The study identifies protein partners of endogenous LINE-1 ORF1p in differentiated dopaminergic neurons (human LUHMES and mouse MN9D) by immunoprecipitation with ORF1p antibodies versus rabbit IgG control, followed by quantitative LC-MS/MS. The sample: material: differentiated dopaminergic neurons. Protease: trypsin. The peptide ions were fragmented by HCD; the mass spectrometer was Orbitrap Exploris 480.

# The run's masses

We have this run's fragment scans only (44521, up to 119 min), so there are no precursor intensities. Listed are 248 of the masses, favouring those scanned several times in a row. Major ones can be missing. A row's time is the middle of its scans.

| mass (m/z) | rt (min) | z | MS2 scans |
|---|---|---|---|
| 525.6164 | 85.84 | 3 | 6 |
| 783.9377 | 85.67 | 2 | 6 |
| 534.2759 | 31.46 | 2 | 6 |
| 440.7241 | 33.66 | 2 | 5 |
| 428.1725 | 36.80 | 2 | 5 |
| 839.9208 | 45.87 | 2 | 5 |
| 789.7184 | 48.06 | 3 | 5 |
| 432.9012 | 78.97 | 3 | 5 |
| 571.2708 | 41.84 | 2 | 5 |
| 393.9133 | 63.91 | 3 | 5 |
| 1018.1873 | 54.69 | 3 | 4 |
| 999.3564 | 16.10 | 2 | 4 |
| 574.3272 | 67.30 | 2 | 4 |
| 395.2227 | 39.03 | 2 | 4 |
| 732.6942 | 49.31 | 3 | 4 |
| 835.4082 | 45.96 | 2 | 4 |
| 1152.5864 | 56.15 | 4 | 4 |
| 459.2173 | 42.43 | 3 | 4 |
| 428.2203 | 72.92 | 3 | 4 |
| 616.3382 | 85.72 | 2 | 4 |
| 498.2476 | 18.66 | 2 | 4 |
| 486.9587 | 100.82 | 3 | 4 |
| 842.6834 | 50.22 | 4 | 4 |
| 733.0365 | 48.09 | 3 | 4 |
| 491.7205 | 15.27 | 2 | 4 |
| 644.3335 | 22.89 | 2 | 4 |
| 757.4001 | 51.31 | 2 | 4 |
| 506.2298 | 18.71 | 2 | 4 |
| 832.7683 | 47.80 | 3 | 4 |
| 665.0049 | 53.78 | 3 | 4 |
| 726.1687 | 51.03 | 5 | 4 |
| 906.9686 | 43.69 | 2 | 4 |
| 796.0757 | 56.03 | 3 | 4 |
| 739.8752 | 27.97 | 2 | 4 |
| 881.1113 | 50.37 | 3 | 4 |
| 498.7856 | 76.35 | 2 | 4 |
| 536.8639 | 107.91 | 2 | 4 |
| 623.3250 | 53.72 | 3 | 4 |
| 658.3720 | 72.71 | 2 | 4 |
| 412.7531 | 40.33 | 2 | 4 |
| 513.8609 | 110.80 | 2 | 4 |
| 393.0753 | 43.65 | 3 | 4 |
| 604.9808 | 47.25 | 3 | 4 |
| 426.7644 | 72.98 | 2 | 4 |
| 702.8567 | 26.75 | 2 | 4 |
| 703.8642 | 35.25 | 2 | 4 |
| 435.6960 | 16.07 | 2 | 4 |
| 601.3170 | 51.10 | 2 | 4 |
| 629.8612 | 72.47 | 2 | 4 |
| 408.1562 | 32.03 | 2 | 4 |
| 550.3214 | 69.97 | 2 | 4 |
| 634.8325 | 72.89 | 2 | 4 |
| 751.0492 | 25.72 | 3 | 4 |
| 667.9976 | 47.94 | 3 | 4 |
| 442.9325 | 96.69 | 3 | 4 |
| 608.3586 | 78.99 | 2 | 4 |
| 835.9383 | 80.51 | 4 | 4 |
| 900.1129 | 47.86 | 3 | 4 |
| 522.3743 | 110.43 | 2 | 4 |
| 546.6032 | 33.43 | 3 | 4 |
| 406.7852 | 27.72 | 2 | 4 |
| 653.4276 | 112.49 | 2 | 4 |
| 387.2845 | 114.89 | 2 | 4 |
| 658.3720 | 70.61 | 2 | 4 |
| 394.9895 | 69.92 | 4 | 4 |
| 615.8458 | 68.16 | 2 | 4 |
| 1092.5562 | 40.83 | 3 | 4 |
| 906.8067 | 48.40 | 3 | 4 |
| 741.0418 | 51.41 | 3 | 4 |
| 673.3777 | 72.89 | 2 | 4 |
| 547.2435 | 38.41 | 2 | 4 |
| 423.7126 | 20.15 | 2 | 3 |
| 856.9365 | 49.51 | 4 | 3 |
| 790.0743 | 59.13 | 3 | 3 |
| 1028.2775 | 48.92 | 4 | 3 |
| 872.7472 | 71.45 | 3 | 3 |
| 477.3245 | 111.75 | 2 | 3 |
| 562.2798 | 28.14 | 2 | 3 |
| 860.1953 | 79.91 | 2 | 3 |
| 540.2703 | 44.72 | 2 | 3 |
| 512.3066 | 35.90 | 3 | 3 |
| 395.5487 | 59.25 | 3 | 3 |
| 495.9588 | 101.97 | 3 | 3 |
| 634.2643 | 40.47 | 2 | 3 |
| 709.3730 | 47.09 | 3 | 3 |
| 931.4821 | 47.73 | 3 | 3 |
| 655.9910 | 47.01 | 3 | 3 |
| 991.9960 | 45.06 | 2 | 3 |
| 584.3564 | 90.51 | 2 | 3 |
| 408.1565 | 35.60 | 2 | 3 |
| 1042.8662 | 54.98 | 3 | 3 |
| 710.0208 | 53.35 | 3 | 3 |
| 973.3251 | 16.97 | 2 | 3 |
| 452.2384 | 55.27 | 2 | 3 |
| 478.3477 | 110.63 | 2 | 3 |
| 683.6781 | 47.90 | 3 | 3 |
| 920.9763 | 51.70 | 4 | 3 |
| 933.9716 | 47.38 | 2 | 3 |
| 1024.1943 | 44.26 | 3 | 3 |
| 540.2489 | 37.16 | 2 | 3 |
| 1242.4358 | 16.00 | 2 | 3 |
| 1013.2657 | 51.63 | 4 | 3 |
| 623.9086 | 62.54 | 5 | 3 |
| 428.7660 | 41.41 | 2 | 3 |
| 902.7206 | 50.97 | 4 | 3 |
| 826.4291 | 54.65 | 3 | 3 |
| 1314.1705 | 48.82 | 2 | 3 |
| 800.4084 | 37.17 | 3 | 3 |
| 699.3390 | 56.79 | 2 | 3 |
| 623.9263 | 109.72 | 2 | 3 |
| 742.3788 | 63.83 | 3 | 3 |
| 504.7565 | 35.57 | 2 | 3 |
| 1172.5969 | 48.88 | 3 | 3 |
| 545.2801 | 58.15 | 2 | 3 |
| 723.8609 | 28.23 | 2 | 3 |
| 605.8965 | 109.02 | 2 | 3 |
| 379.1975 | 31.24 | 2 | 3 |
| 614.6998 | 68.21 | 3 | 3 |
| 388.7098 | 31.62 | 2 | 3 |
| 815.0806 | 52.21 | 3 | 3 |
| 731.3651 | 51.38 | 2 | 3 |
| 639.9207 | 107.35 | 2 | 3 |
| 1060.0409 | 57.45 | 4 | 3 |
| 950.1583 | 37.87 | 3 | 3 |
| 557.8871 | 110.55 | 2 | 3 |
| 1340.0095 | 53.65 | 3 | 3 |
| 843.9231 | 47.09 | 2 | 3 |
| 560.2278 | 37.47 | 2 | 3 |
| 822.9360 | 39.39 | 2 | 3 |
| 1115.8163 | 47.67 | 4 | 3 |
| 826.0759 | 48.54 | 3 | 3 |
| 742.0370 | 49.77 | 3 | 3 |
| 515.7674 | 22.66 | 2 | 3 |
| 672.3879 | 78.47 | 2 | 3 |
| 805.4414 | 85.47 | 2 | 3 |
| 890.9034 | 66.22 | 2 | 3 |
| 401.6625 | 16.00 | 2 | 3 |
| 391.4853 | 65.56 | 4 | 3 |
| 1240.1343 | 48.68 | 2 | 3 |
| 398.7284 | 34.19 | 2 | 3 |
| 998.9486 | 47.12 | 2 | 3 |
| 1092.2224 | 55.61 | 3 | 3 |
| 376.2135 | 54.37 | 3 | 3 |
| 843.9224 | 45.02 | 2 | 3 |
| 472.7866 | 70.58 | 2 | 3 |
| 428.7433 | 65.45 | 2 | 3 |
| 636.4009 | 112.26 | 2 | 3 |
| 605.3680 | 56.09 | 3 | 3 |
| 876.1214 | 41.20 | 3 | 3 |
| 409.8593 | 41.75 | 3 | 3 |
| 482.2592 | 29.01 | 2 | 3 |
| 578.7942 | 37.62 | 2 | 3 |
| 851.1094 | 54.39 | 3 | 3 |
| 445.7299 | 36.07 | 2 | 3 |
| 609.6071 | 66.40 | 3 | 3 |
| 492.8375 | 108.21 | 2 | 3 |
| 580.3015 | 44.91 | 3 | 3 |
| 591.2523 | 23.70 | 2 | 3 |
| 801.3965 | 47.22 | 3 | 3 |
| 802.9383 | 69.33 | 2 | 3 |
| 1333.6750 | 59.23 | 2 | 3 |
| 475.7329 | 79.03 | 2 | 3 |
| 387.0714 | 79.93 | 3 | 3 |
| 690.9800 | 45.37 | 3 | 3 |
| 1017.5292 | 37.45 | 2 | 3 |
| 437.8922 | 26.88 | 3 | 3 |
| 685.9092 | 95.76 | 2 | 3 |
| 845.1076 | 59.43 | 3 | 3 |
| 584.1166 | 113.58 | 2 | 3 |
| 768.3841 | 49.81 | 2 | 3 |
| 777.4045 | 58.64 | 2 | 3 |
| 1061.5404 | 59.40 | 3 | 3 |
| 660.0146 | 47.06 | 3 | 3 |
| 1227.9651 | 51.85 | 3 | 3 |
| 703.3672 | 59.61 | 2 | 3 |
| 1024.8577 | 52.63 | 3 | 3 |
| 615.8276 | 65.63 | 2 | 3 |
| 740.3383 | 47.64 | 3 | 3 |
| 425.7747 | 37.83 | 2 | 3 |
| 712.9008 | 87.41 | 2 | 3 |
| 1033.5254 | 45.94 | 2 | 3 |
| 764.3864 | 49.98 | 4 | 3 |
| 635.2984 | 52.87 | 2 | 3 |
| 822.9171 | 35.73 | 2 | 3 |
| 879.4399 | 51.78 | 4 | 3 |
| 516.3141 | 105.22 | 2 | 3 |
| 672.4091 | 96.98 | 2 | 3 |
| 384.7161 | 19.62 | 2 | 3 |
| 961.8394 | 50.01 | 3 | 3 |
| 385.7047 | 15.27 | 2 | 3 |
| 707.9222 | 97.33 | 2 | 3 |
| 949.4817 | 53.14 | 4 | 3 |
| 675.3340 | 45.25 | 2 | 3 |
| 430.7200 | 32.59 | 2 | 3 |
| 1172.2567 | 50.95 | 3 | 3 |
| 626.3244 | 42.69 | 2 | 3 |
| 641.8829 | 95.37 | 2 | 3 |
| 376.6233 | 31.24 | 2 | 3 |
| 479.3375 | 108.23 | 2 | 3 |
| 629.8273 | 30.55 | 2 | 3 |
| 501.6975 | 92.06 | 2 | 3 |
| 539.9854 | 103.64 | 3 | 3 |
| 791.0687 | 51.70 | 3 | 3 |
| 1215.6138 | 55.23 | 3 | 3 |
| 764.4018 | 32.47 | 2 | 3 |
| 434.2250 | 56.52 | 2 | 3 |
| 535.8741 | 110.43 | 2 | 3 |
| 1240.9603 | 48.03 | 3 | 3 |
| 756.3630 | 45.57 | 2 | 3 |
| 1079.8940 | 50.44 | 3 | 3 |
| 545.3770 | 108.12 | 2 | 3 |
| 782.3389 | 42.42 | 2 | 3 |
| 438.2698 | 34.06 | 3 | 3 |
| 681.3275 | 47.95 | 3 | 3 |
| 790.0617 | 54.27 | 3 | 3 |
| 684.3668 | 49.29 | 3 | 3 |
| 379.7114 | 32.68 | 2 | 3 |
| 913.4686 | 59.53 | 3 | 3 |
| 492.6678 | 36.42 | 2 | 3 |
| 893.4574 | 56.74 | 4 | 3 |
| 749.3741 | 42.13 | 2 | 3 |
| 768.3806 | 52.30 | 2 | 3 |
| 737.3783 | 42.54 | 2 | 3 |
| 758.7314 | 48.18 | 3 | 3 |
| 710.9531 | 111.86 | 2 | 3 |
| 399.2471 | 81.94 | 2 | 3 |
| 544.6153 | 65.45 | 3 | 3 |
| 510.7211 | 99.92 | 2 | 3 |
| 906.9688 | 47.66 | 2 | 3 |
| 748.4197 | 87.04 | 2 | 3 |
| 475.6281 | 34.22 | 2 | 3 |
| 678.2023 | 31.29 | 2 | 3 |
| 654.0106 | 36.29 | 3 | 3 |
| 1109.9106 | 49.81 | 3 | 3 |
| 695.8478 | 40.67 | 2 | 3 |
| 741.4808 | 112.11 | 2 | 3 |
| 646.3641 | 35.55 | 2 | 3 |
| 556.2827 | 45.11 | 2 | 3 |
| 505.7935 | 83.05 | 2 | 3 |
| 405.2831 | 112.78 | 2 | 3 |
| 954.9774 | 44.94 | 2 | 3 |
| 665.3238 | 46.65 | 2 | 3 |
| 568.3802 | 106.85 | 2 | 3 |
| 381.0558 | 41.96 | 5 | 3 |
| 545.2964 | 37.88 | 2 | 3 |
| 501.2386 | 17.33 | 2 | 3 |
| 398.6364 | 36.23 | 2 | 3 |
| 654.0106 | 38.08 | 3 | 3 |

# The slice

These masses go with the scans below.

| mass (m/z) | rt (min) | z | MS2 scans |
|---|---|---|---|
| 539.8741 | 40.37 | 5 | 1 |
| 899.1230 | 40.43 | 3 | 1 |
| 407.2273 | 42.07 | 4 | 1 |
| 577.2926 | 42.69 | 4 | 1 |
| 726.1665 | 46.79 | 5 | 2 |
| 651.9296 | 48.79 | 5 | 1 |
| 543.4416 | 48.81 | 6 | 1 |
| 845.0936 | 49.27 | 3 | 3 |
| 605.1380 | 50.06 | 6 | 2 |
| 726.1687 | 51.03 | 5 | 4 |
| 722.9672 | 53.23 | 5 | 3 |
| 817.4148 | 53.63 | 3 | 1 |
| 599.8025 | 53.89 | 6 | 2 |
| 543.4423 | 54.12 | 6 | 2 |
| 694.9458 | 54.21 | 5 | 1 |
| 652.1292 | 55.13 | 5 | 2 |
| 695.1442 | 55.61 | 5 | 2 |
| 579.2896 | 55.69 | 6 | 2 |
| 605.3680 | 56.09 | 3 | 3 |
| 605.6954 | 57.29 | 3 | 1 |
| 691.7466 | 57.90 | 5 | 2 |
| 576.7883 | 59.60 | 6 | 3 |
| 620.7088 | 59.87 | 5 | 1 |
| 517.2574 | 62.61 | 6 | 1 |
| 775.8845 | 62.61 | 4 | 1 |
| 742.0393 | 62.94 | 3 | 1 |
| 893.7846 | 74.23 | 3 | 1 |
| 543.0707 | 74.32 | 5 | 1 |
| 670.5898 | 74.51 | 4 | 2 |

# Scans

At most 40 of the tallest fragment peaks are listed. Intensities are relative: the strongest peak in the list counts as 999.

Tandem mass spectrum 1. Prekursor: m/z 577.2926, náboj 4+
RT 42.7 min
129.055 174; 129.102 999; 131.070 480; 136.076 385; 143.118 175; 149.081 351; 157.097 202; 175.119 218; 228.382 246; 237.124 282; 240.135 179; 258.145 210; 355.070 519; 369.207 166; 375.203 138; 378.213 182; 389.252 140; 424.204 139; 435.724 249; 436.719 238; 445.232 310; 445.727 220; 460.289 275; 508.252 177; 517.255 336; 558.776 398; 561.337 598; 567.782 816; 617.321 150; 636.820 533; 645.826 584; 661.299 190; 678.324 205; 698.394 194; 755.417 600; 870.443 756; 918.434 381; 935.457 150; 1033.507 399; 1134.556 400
Peak labels: y1 (175.119), y3 (389.252), y4 (460.289), y5 (561.337), y6 (698.394), y7 (755.417), y7^2 (378.213), y8 (870.443), y8^2 (435.724), y9 (1033.507), y9^2 (517.255), y10 (1134.556), y10^2 (567.782), y11^2 (617.321), y12^2 (645.826), b6 (678.324), y7-18^2 (369.207), y9-18^2 (508.252), y10-18^2 (558.776), y12-18^2 (636.820), b6-17 (661.299), VG-28 internal (129.102), VG internal (157.097), VS(-18.01)A internal (240.135), GVT internal (258.145), Y immonium (136.076)
What it could be:
1. KYSQGNVS(-18.01)AVGVTYDGHTALTR (very low, 30%)

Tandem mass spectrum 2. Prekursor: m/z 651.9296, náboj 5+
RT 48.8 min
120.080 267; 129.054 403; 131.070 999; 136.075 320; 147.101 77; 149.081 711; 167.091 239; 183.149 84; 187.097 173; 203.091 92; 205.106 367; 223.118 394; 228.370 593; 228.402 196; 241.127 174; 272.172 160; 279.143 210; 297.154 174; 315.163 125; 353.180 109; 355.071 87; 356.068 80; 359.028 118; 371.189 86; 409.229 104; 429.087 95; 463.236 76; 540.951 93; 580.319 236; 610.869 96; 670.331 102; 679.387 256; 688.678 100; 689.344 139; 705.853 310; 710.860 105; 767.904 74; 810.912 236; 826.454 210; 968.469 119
Peak labels: y2 (272.172), y3 (409.229), y8 (968.469), b6 (580.319), b7 (679.387), b8 (826.454), b2-17 (241.127), F immonium (120.080), Y immonium (136.075)
What it could be:
1. RTPPAGVFYQGWSATPITN(+0.98)GALGHDIHHPR as its M+1 isotope (low, 50%)
2. RTPPAGVFYQ(+0.98)GWSATPITNGALGHDIHHPR as its M+1 isotope (very low, 5%)

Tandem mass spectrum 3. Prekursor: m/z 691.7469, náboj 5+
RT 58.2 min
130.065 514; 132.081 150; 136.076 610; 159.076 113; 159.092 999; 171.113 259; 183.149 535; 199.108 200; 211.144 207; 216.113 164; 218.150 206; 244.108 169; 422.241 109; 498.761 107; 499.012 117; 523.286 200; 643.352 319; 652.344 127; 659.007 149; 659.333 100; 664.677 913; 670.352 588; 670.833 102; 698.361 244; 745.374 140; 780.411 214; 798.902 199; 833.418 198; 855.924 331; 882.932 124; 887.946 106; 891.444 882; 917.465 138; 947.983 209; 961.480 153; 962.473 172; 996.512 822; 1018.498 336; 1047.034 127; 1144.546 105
Peak labels: y2 (218.150), y6 (643.352), y7 (780.411), y8 (917.465), y15^2 (798.902), y16^2 (855.924), y17^2 (891.444), y18^2 (947.983), y19^2 (996.512), y19^3 (664.677), y20^2 (1047.034), y20^3 (698.361), b2 (199.108), b6 (523.286), b7 (670.352), b8 (833.418), b9 (961.480), b10 (1018.498), y17-17^2 (882.932), b7-18 (652.344), a2 (171.113), SA internal (159.076), PI-28 internal (183.149), PI internal (211.144), GW-28 internal (216.113), GW internal (244.108), PPAGV internal (422.241), Y immonium (136.076), W immonium (159.092)
What it could be:
1. TPPAGVFYQGWSATPIANGSLGHDIHHPRGDAK (very high, 98%)

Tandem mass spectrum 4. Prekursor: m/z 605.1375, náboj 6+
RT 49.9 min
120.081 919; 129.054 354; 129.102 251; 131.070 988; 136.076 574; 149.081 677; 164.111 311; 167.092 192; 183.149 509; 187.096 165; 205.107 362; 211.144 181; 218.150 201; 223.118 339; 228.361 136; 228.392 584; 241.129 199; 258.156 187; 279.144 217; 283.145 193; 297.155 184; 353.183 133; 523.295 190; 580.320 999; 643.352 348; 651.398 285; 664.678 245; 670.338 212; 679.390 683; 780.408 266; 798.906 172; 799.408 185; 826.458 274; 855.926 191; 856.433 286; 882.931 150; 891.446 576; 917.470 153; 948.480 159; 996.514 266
Peak labels: y2 (218.150), y3^2 (167.092), y6 (643.352), y7 (780.408), y8 (917.470), y12^2 (670.338), b2 (258.156), b5 (523.295), b6 (580.320), b7 (679.390), b8 (826.458), y1-18 (129.102), b2-17 (241.129), a7 (651.398), F immonium (120.081), Y immonium (136.076)
What it could be:
1. RTPPAGVFYQGWSATPITN(+0.98)GALGHDIHHPRGDAK (moderate, 75%)
2. RTPPAGVFYQ(+0.98)GWSATPITNGALGHDIHHPRGDAK (very low, 5%)
3. RTPPAGVFYQGWSATPITNGALGHDIHHPRGDAK as its M+1 isotope (very low, 5%)

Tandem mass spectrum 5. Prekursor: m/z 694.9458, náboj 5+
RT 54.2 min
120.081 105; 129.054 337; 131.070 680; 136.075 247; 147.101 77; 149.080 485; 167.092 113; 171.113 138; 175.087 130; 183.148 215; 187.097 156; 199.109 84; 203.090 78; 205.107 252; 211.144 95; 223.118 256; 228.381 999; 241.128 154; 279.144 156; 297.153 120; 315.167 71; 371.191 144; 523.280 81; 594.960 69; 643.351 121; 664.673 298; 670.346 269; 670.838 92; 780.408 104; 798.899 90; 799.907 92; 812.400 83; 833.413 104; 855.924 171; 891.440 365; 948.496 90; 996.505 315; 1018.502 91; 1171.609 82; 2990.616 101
Peak labels: y3^2 (167.092), y6 (643.351), y7 (780.408), b2 (199.109), b6 (523.280), b7 (670.346), b8 (833.413), b10 (1018.502), y3-18 (315.167), a2 (171.113), F immonium (120.081), Y immonium (136.075)
What it could be:
1. TPPAGVFYQGWSATPITN(+0.98)GALGHDIHHPRGDAK as its M+1 isotope (high, 85%)
2. TPPAGVFYQGWSATPITNGALGHDIHHPRGDAK as its M+2 isotope (very low, 5%)

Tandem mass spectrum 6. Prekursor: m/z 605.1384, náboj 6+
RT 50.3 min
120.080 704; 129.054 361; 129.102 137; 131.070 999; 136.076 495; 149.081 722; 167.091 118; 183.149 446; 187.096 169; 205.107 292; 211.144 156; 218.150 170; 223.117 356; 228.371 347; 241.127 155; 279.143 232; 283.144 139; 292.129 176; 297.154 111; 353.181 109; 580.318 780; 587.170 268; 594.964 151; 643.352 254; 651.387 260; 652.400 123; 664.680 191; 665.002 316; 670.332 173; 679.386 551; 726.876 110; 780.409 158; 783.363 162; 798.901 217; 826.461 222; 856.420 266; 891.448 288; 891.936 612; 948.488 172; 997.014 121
Peak labels: y2 (218.150), y3^2 (167.091), y6 (643.352), y7 (780.409), y12^2 (670.332), y13^2 (726.876), b6 (580.318), b7 (679.386), b8 (826.461), y1-18 (129.102), b2-17 (241.127), F immonium (120.080), Y immonium (136.076)
What it could be:
1. RTPPAGVFYQGWSATPITN(+0.98)GALGHDIHHPRGDAK (moderate, 80%)
2. RTPPAGVFYQ(+0.98)GWSATPITNGALGHDIHHPRGDAK (very low, 5%)

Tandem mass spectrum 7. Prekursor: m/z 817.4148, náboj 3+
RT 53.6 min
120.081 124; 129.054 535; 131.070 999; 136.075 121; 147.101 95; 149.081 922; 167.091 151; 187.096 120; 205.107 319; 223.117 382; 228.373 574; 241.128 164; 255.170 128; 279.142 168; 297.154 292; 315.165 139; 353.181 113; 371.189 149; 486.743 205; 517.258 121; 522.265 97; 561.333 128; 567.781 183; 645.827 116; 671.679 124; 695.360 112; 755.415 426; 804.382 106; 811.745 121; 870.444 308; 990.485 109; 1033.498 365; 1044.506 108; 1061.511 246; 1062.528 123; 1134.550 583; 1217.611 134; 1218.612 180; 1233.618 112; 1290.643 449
Peak labels: y9 (990.485), b17^2 (1044.506), y9-18^2 (486.743)
What it could be:
1. INKM(+15.99)EWWSRLVSSDPEINTK as its M+1 isotope (very low, 35%)

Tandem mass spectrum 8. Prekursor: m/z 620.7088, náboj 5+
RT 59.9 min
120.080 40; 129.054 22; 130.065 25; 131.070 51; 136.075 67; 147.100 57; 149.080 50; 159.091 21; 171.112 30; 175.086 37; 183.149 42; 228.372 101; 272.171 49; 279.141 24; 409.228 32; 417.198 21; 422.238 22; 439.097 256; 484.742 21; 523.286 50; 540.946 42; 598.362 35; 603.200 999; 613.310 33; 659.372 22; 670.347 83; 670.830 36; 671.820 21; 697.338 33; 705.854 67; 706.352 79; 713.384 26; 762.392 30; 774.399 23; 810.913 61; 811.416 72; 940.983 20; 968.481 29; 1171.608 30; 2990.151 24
Peak labels: y2 (272.171), y3 (409.228), y5 (659.372), y6 (774.399), y8 (968.481), y8^2 (484.742), b6 (523.286), a2 (171.112), F immonium (120.080), Y immonium (136.075), W immonium (159.091)
What it could be:
1. TPPAGVFYQGWSATPITN(+0.98)GALGHDIHHPR as its M+1 isotope (moderate, 80%)
2. TPPAGVFYQ(+0.98)GWSATPITNGALGHDIHHPR as its M+1 isotope (very low, 5%)

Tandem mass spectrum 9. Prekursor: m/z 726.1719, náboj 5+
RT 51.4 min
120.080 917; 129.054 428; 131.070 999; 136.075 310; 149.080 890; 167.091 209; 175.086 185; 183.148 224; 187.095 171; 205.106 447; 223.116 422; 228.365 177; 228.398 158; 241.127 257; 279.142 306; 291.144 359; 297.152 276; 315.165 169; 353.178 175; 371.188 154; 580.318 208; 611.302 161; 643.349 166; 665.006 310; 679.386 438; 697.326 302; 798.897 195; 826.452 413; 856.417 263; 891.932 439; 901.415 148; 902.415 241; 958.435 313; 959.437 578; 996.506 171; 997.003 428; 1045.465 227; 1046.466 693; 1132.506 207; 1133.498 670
Peak labels: y3^2 (167.091), y6 (643.349), b6 (580.318), b7 (679.386), b8 (826.452), y3-18 (315.165), b2-17 (241.127), F immonium (120.080), Y immonium (136.075)
What it could be:
1. RTPPAGVFYQGWSATPITNGALGHDIHHPRGDAK as its M+2 isotope (low, 55%)
2. RTPPAGVFYQGWSATPITN(+0.98)GALGHDIHHPRGDAK as its M+1 isotope (very low, 5%)

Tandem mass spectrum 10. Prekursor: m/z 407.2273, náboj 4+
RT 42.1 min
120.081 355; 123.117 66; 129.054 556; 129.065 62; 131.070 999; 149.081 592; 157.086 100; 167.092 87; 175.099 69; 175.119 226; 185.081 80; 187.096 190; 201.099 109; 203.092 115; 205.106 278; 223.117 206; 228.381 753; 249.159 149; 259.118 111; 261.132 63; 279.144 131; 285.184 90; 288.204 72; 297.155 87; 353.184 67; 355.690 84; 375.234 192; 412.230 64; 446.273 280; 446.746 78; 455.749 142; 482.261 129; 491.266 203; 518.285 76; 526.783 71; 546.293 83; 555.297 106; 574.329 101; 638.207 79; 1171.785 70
Peak labels: y1 (175.119), y2 (288.204), y3 (375.234), y4 (446.273), y6 (574.329), b6^2 (355.690), b7^2 (412.230), b8^2 (455.749), b9^2 (491.266), b10^2 (526.783), b11^2 (555.297), b8-18^2 (446.746), b9-18^2 (482.261), b11-18^2 (546.293), F immonium (120.081)
What it could be:
1. HTARFPISAAGAASLR (very high, 99%)

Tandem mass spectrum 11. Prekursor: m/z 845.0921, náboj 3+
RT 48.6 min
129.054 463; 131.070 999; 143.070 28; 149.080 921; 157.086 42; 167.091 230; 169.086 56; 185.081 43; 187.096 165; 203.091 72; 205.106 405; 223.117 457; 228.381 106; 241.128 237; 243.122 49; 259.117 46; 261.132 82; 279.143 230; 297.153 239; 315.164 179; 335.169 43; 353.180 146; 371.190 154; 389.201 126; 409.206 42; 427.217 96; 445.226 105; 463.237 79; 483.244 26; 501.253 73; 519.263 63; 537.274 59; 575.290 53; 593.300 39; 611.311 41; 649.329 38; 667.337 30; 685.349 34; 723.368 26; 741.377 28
Peak labels: nothing assigned
What it could be: none found

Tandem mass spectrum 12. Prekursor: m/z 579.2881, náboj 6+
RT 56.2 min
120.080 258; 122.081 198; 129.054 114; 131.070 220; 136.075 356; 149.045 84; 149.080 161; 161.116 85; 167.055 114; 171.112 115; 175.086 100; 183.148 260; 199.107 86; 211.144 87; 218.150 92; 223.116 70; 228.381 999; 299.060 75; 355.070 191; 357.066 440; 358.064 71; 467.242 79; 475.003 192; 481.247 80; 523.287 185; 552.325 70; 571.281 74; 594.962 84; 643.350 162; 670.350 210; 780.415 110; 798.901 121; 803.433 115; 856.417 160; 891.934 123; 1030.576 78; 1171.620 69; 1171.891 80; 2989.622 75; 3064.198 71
Peak labels: y2 (218.150), y6 (643.350), y7 (780.415), b2 (199.107), b6 (523.287), b7 (670.350), a2 (171.112), F immonium (120.080), Y immonium (136.075)
What it could be:
1. TPPAGVFYQGWSATPITN(+0.98)GALGHDIHHPRGDAK as its M+1 isotope (low, 55%)

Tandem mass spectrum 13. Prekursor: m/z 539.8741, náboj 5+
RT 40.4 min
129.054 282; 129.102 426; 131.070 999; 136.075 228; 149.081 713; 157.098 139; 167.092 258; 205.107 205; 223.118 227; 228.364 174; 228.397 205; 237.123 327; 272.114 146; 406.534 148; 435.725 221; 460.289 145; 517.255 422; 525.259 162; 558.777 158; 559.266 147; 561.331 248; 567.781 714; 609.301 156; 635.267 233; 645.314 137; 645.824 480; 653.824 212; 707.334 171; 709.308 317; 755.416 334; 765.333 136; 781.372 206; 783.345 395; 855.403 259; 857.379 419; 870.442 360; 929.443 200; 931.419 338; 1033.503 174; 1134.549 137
Peak labels: y4 (460.289), y5 (561.331), y7 (755.416), y8 (870.442), y8^2 (435.725), y9 (1033.503), y9^2 (517.255), y10 (1134.549), y10^2 (567.781), y12^2 (645.824), b10^2 (525.259), b13^2 (653.824), b18^3 (609.301), y10-18^2 (558.777), y10-17^2 (559.266), b13-17^2 (645.314), Y immonium (136.075)
What it could be:
1. GDAKKYSQGNVSAVGVTYDGHTALTR (high, 90%)

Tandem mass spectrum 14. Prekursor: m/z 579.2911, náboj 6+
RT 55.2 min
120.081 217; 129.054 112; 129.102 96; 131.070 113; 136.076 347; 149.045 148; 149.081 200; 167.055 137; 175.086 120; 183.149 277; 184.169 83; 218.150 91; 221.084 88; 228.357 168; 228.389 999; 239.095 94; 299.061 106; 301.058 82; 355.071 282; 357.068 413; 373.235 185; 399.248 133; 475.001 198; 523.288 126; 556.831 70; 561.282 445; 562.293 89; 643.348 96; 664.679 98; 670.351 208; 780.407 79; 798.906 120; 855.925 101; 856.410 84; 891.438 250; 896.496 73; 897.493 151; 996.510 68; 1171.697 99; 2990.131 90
Peak labels: y2 (218.150), y6 (643.348), y7 (780.407), b6 (523.288), b7 (670.351), y1-18 (129.102), F immonium (120.081), Y immonium (136.076)
What it could be:
1. TPPAGVFYQGWSATPITN(+0.98)GALGHDIHHPRGDAK as its M+1 isotope (low, 45%)
2. TPPAGVFYQGWSATPITNGALGHDIHHPRGDAK as its M+2 isotope (very low, 10%)

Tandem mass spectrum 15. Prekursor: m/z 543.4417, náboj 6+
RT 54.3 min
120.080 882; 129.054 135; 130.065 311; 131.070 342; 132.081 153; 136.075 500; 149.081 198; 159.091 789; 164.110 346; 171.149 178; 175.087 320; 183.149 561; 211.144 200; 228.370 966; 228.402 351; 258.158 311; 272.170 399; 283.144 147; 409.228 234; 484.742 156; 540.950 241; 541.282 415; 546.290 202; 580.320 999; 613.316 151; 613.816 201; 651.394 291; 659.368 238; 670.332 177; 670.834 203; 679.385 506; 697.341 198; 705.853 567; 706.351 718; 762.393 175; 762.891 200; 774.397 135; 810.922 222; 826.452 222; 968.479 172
Peak labels: y2 (272.170), y3 (409.228), y4 (546.290), y5 (659.368), y6 (774.397), y8 (968.479), y8^2 (484.742), y9^2 (541.282), b2 (258.158), b6 (580.320), b7 (679.385), b8 (826.452), a7 (651.394), PI-28 internal (183.149), PI internal (211.144), F immonium (120.080), Y immonium (136.075), W immonium (159.091)
What it could be:
1. RTPPAGVFYQGWSATPITN(+0.98)GALGHDIHHPR as its M+1 isotope (moderate, 75%)
2. RTPPAGVFYQ(+0.98)GWSATPITNGALGHDIHHPR as its M+1 isotope (very low, 5%)

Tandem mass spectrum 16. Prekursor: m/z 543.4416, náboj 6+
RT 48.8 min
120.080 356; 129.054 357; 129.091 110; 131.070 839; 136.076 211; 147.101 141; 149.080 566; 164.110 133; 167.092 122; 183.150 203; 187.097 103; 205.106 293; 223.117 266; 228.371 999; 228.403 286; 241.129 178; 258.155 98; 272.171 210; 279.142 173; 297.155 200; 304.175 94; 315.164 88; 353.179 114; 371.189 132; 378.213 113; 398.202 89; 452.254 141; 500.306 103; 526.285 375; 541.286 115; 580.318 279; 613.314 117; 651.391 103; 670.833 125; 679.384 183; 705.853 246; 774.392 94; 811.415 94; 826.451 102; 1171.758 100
Peak labels: y2 (272.171), y6 (774.392), y9^2 (541.286), b2 (258.155), b4 (452.254), b6 (580.318), b7 (679.384), b8 (826.451), b2-17 (241.129), a7 (651.391), F immonium (120.080), Y immonium (136.076)
What it could be:
1. RTPPAGVFYQGWSATPITN(+0.98)GALGHDIHHPR as its M+1 isotope (moderate, 75%)
2. RTPPAGVFYQ(+0.98)GWSATPITNGALGHDIHHPR as its M+1 isotope (very low, 5%)

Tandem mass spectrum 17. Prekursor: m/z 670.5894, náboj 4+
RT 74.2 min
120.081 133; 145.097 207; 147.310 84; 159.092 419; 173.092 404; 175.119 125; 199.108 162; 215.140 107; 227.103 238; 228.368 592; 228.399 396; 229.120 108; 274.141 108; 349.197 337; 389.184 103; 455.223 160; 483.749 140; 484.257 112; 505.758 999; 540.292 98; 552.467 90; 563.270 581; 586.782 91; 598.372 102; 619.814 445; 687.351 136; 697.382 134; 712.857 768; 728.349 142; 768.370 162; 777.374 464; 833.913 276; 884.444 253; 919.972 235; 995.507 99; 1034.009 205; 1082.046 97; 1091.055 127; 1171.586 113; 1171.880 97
Peak labels: y1 (175.119), y4 (484.257), y6 (697.382), y6^2 (349.197), y9^2 (505.758), y10^2 (563.270), y11^2 (619.814), y12^2 (712.857), y13^2 (777.374), y14^2 (833.913), y15^2 (884.444), y16^2 (919.972), y18^2 (1034.009), b2 (173.092), b3 (274.141), b7 (728.349), y13-18^2 (768.370), y19-17^2 (1082.046), b10-18 (995.507), a2 (145.097), TP internal (199.108), TL internal (215.140), PE internal (227.103), ID internal (229.120), W immonium (159.092)
What it could be:
1. TATPEIDLATLEWIDTPDGRHTAR (very high, 99%)

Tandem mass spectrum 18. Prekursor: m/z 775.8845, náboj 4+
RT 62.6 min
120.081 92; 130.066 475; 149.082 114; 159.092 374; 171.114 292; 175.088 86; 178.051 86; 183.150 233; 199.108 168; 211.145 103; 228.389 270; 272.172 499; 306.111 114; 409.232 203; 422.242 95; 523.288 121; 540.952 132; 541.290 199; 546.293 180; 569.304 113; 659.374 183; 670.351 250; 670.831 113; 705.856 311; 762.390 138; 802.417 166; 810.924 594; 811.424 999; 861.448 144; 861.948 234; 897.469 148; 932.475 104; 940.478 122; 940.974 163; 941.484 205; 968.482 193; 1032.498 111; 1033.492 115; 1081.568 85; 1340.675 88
Peak labels: y2 (272.172), y3 (409.232), y4 (546.293), y5 (659.374), y8 (968.482), y9 (1081.568), y9^2 (541.290), b2 (199.108), b6 (523.288), b7 (670.351), y19-17^2 (1032.498), a2 (171.114), PPAGV internal (422.242), F immonium (120.081), W immonium (159.092)
What it could be:
1. TPPAGVFYQGWSATPITN(+0.98)GALGHDIHHPR as its M+2 isotope (moderate, 80%)
2. TPPAGVFYQ(+0.98)GWSATPITNGALGHDIHHPR as its M+2 isotope (very low, 5%)

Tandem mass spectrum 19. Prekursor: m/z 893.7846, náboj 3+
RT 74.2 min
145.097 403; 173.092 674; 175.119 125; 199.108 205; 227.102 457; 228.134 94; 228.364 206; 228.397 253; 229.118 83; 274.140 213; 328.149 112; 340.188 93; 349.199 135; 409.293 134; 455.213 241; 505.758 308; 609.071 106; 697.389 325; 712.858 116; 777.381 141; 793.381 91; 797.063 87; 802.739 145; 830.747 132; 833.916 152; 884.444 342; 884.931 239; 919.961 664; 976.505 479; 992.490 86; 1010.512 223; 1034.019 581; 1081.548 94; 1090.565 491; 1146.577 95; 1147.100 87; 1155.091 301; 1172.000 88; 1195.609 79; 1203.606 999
Same neutral mass as scan 17, at another charge and at about the same time. The peaks in common include scan 17's y6^2, y9^2, y12^2, y13^2, y14^2, y15^2, y16^2 and y18^2.
Peak labels: y1 (175.119), y6 (697.389), y6^2 (349.199), y9 (1010.512), y9^2 (505.758), y12^2 (712.858), y13^2 (777.381), y14^2 (833.916), y15^2 (884.444), y16^2 (919.961), y17^2 (976.505), y18^2 (1034.019), y19^2 (1090.565), y20^2 (1155.091), y21^2 (1203.606), y21^3 (802.739), b2 (173.092), b3 (274.140), y6-18^2 (340.188), y9-18 (992.490), y19-18^2 (1081.548), y20-17^2 (1146.577), a2 (145.097), TP internal (199.108), PE internal (227.102), ID internal (229.118), TPE internal (328.149), PEID internal (455.213)
What it could be:
1. TATPEIDLATLEWIDTPDGRHTAR (very high, 99%)

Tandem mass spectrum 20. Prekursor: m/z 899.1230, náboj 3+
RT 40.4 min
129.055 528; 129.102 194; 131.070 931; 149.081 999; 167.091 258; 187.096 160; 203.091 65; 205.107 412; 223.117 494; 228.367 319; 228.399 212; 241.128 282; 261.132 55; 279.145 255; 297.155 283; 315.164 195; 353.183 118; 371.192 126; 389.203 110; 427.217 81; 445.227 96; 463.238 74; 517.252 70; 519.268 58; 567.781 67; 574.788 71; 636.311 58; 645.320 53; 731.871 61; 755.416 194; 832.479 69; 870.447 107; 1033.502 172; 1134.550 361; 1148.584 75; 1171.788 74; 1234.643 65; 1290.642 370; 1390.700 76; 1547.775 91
The same neutral mass as scan 13, at another charge and at about the same time. Shared peaks include that scan's y7, y8, y9, y9^2, y10 and y10^2.
Peak labels: y7 (755.416), y8 (870.447), y9 (1033.502), y9^2 (517.252), y10 (1134.550), y10^2 (567.781), y12 (1290.642), y15 (1547.775), b11 (1148.584), b11^2 (574.788), b15^2 (731.871), y8-17^2 (427.217), b13-17^2 (645.320), DAK internal (315.164)
What it could be:
1. GDAKKYSQGNVSAVGVTYDGHTALTR (high, 90%)

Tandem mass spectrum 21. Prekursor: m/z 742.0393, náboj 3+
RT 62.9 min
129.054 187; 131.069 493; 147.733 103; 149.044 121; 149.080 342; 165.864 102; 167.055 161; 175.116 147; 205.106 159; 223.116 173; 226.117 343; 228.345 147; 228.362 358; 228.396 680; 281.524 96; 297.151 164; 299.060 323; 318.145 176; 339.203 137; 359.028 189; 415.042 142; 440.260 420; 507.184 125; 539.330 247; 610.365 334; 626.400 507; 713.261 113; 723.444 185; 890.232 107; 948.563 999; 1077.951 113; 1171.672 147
Peak labels: y1 (175.116), y4 (440.260), y5 (539.330), y6 (610.365), y7 (723.444), y9 (948.563), b3 (318.145), LPQ internal (339.203)
What it could be:
1. M(+15.99)VAADNQDTSNLPQLAVPAPR (high, 90%)

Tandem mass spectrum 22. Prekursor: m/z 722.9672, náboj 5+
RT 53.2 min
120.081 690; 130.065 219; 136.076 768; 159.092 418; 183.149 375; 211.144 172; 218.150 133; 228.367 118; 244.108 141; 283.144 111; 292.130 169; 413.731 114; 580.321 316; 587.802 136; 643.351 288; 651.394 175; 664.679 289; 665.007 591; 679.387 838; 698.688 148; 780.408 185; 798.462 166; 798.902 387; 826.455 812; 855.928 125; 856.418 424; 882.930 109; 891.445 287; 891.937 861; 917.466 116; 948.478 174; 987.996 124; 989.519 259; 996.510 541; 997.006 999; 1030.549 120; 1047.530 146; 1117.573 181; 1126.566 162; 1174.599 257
Against scan 3, the neutral mass is about 156.10 Da heavier. Recurring here: that scan's y6, y7, y8, y15^2, y16^2, y17^2, y19^2 and y19^3. Moved by the same mass: scan 3's b6 to 679.387 (b7 here), b7 to 826.455 (b8 here), b8 to 989.519 (b9 here), b9 to 1117.573 (b10 here), b10 to 1174.599 (b11 here).
Peak labels: y2 (218.150), y6 (643.351), y7 (780.408), y8 (917.466), y9 (1030.549), y15^2 (798.902), y16^2 (855.928), y17^2 (891.445), y19^2 (996.510), y19^3 (664.679), b6 (580.321), b7 (679.387), b8 (826.455), b8^2 (413.731), b9 (989.519), b10 (1117.573), b11 (1174.599), b11^2 (587.802), y17-17^2 (882.930), y19-17^2 (987.996), a7 (651.394), a8 (798.462), PI-28 internal (183.149), PI internal (211.144), GW internal (244.108), YQ internal (292.130), F immonium (120.081), Y immonium (136.076), W immonium (159.092), y19^2 iso1 (997.006)
What it could be:
1. RTPPAGVFYQGWSATPIANGSLGHDIHHPRGDAK (high, 90%)

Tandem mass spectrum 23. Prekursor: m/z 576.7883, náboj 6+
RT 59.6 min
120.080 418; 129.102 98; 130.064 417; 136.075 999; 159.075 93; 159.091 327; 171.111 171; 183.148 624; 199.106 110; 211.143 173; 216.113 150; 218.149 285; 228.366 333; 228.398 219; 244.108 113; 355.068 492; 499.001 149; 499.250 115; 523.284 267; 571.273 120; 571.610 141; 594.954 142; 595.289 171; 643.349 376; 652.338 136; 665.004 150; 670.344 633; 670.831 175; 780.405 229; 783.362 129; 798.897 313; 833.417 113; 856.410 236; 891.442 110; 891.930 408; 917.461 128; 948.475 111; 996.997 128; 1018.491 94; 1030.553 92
Compared with scan 3, this peptide measures about 0.99 Da heavier. Shared peaks include that scan's b6, b8, b10, y2, y6, y7, y8 and y15^2. Moved by the same mass, divided by the ion's charge: scan 3's y16^2 to 856.410, y17^2 to 891.930, y18^2 to 948.475, y19^2 to 996.997, y19^3 to 665.004.
Peak labels: y2 (218.149), y6 (643.349), y7 (780.405), y8 (917.461), y9 (1030.553), y15^2 (798.897), y16^2 (856.410), y16^3 (571.273), y17^2 (891.930), y17^3 (594.954), y18^2 (948.475), y19^2 (996.997), y19^3 (665.004), b2 (199.106), b6 (523.284), b8 (833.417), b10 (1018.491), y1-18 (129.102), b7-18 (652.338), a2 (171.111), SA internal (159.075), PI-28 internal (183.148), PI internal (211.143), GW-28 internal (216.113), GW internal (244.108), F immonium (120.080), Y immonium (136.075), W immonium (159.091), y16^3 iso1 (571.610), y17^3 iso1 (595.289)
What it could be:
1. TPPAGVFYQGWSATPIAN(+0.98)GSLGHDIHHPRGDAK (high, 90%)

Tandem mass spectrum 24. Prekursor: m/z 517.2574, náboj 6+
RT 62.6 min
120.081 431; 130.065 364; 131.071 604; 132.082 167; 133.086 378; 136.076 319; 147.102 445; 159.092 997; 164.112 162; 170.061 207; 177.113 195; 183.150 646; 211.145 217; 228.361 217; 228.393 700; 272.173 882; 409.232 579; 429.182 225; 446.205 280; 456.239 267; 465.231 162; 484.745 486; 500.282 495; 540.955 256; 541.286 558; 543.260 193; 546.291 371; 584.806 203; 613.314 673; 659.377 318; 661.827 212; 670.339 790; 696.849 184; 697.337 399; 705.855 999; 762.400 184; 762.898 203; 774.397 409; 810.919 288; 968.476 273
Peak labels: y2 (272.173), y3 (409.232), y4 (546.291), y5 (659.377), y6 (774.397), y7^2 (456.239), y8 (968.476), y8^2 (484.745), y9^2 (541.286), WSAT internal (446.205), F immonium (120.081), Y immonium (136.076), W immonium (159.092)
What it could be:
1. TPPAGVFYQGWSATPITN(+0.98)GALGHDIHHPR (moderate, 80%)
2. TPPAGVFYQ(+0.98)GWSATPITNGALGHDIHHPR (very low, 5%)

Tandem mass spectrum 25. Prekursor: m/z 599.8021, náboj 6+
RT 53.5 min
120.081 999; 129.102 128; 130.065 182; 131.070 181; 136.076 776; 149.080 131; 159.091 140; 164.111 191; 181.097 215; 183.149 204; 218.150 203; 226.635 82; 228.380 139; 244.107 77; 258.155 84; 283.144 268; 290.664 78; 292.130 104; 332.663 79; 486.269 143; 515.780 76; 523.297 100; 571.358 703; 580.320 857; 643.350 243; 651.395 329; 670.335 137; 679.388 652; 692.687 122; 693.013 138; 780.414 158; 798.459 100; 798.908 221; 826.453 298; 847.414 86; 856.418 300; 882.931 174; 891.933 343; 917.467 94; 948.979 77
Peak labels: y2 (218.150), y6 (643.350), y7 (780.414), y8 (917.467), y9^2 (515.780), y12^2 (670.335), y15^2 (798.908), y16^2 (847.414), y17^2 (882.931), y20^3 (692.687), b2 (258.155), b4^2 (226.635), b5 (523.297), b6 (580.320), b6^2 (290.664), b7 (679.388), b8 (826.453), y1-18 (129.102), a7 (651.395), a8 (798.459), GW internal (244.107), YQ internal (292.130), F immonium (120.081), Y immonium (136.076), W immonium (159.091)
What it could be:
1. RTPPAGVFYQGWSATPIAN(-17.03)GSLGHDIHHPRGDAK (low, 40%)

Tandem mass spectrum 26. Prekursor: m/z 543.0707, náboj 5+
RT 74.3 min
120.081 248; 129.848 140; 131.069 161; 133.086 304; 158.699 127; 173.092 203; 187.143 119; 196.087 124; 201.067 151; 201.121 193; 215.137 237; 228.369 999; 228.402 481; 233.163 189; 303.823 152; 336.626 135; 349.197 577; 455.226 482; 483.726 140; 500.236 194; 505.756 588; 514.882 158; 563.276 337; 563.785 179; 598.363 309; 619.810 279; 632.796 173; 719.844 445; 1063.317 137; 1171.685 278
Peak labels: y6^2 (349.197), y8^3 (303.823), y9^2 (505.756), y10^2 (563.276), y11^2 (619.810), b2 (173.092), b5 (500.236)
What it could be:
1. TATPEIDLTTLEWIDTPDGRHTAR as its M+2 isotope (high, 90%)

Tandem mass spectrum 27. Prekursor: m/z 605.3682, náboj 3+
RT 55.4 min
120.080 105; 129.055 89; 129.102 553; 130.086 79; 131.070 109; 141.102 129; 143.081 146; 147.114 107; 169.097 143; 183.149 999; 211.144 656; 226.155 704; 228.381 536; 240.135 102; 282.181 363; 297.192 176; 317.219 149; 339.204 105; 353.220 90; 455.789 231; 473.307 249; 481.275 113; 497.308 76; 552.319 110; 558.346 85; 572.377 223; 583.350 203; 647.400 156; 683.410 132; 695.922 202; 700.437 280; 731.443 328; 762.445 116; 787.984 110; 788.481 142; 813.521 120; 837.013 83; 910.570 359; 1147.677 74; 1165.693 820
Peak labels: y1 (147.114), y3 (317.219), y5 (473.307), y6 (572.377), y7 (700.437), y8 (813.521), y9 (910.570), y9^2 (455.789), y12 (1165.693), y12^2 (583.350), y13^2 (647.400), y14^2 (695.922), y15^2 (731.443), y16^2 (787.984), b2 (143.081), b3 (240.135), b4 (353.220), y1-18 (129.102), y1-17 (130.086), y7-17 (683.410), y10-18^2 (497.308), y12-18 (1147.677), AP-28 internal (141.102), AP internal (169.097), PL-28 internal (183.149), PL internal (211.144), PK internal (226.155), APL internal (282.181), APK internal (297.192), PLQ internal (339.204), PKPGT internal (481.275), y16^2 iso1 (788.481)
What it could be:
1. AAPLAPKPGTPLQVGVGLK (very high, 99%)

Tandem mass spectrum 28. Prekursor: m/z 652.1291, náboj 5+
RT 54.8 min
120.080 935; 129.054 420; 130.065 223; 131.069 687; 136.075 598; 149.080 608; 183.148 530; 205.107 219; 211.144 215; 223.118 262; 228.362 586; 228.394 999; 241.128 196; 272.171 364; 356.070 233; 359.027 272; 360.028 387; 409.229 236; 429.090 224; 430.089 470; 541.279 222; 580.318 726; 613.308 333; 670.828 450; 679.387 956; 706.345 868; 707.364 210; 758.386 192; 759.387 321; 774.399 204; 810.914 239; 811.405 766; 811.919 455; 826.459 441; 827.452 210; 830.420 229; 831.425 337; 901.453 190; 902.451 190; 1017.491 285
Peak labels: y2 (272.171), y3 (409.229), y6 (774.399), y9^2 (541.279), b6 (580.318), b7 (679.387), b8 (826.459), b2-17 (241.128), F immonium (120.080), Y immonium (136.075)
What it could be:
1. RTPPAGVFYQGWSATPITN(+0.98)GALGHDIHHPR as its M+2 isotope (low, 50%)

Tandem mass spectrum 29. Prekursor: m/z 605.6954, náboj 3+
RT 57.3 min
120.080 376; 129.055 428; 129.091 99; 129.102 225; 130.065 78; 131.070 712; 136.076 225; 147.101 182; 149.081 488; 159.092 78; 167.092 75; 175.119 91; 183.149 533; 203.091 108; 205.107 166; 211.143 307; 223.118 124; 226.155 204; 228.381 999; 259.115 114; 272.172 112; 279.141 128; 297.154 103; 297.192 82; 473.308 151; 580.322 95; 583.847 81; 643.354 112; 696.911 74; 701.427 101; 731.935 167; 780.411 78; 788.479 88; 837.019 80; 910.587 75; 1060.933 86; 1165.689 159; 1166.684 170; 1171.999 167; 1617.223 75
Relative to scan 27, this peptide measures about 0.98 Da heavier. Recurring here: that scan's y5. Moved by the same mass, divided by the ion's charge: scan 27's y7 to 701.427, y12 to 1166.684, y12^2 to 583.847, y15^2 to 731.935, y16^2 to 788.479.
Peak labels: y5 (473.308), y7 (701.427), y12 (1166.684), y12^2 (583.847), y15^2 (731.935), y16^2 (788.479), y17^2 (837.019), y1-18 (129.102)
What it could be:
1. AAPLAPKPGTPLQ(+0.98)VGVGLK (high, 85%)

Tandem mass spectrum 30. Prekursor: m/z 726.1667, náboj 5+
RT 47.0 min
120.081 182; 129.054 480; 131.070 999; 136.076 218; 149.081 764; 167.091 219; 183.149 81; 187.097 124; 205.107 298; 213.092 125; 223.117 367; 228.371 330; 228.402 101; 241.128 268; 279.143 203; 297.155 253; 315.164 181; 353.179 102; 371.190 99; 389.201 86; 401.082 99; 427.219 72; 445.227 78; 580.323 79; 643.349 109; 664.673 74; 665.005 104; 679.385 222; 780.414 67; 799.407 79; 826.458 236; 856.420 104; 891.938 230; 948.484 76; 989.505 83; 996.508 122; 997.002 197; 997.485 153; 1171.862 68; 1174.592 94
Peak labels: y3^2 (167.091), y6 (643.349), y7 (780.414), b6 (580.323), b7 (679.385), b8 (826.458), b9 (989.505), b11 (1174.592), y3-18 (315.164), b2-17 (241.128), PITN(+0.98) internal (427.219), F immonium (120.081), Y immonium (136.076)
What it could be:
1. RTPPAGVFYQGWSATPITN(+0.98)GALGHDIHHPRGDAK as its M+1 isotope (low, 55%)

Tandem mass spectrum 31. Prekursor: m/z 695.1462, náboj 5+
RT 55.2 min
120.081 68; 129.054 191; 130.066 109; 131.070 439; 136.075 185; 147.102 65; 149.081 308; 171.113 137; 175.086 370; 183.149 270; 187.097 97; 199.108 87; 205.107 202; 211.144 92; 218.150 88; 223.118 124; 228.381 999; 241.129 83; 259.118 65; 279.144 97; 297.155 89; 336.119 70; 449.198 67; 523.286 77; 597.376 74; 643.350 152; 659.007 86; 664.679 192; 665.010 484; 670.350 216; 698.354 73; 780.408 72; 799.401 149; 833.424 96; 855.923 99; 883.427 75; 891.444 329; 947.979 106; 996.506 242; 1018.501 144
Peak labels: y2 (218.150), y6 (643.350), y7 (780.408), b2 (199.108), b6 (523.286), b7 (670.350), b8 (833.424), b10 (1018.501), a2 (171.113), F immonium (120.081), Y immonium (136.075)
What it could be:
1. TPPAGVFYQGWSATPITN(+0.98)GALGHDIHHPRGDAK as its M+2 isotope (moderate, 80%)

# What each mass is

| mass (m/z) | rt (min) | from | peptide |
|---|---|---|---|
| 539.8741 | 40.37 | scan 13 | GDAKKYSQGNVSAVGVTYDGHTALTR |
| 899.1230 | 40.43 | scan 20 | GDAKKYSQGNVSAVGVTYDGHTALTR |
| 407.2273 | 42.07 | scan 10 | HTARFPISAAGAASLR |
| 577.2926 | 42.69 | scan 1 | KYSQGNVS(-18.01)AVGVTYDGHTALTR (only a guess) |
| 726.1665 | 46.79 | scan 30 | RTPPAGVFYQGWSATPITN(+0.98)GALGHDIHHPRGDAK as its M+1 isotope (uncertain) |
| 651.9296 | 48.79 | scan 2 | RTPPAGVFYQGWSATPITN(+0.98)GALGHDIHHPR as its M+1 isotope (uncertain) |
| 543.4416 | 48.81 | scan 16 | RTPPAGVFYQGWSATPITN(+0.98)GALGHDIHHPR as its M+1 isotope (uncertain) |
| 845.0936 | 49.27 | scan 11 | no label |
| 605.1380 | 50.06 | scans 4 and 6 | RTPPAGVFYQGWSATPITN(+0.98)GALGHDIHHPRGDAK (uncertain) |
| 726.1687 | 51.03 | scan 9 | RTPPAGVFYQGWSATPITNGALGHDIHHPRGDAK as its M+2 isotope (uncertain) |
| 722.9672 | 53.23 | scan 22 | RTPPAGVFYQGWSATPIANGSLGHDIHHPRGDAK |
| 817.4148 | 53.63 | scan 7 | INKM(+15.99)EWWSRLVSSDPEINTK as its M+1 isotope (only a guess) |
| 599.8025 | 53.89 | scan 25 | RTPPAGVFYQGWSATPIAN(-17.03)GSLGHDIHHPRGDAK (only a guess) |
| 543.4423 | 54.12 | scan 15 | RTPPAGVFYQGWSATPITN(+0.98)GALGHDIHHPR as its M+1 isotope (uncertain) |
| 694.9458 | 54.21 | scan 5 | TPPAGVFYQGWSATPITN(+0.98)GALGHDIHHPRGDAK as its M+1 isotope |
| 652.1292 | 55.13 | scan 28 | RTPPAGVFYQGWSATPITN(+0.98)GALGHDIHHPR as its M+2 isotope (uncertain) |
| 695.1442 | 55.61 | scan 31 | TPPAGVFYQGWSATPITN(+0.98)GALGHDIHHPRGDAK as its M+2 isotope (uncertain) |
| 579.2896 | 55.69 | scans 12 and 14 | TPPAGVFYQGWSATPITN(+0.98)GALGHDIHHPRGDAK as its M+1 isotope (uncertain) |
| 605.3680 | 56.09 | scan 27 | AAPLAPKPGTPLQVGVGLK |
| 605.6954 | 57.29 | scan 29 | AAPLAPKPGTPLQ(+0.98)VGVGLK |
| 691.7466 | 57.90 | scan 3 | TPPAGVFYQGWSATPIANGSLGHDIHHPRGDAK |
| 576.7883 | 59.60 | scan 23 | TPPAGVFYQGWSATPIAN(+0.98)GSLGHDIHHPRGDAK |
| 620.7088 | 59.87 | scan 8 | TPPAGVFYQGWSATPITN(+0.98)GALGHDIHHPR as its M+1 isotope (uncertain) |
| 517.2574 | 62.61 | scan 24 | TPPAGVFYQGWSATPITN(+0.98)GALGHDIHHPR (uncertain) |
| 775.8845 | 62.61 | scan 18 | TPPAGVFYQGWSATPITN(+0.98)GALGHDIHHPR as its M+2 isotope (uncertain) |
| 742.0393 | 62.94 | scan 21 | M(+15.99)VAADNQDTSNLPQLAVPAPR |
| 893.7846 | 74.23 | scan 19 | TATPEIDLATLEWIDTPDGRHTAR |
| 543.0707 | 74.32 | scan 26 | TATPEIDLTTLEWIDTPDGRHTAR as its M+2 isotope |
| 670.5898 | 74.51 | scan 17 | TATPEIDLATLEWIDTPDGRHTAR |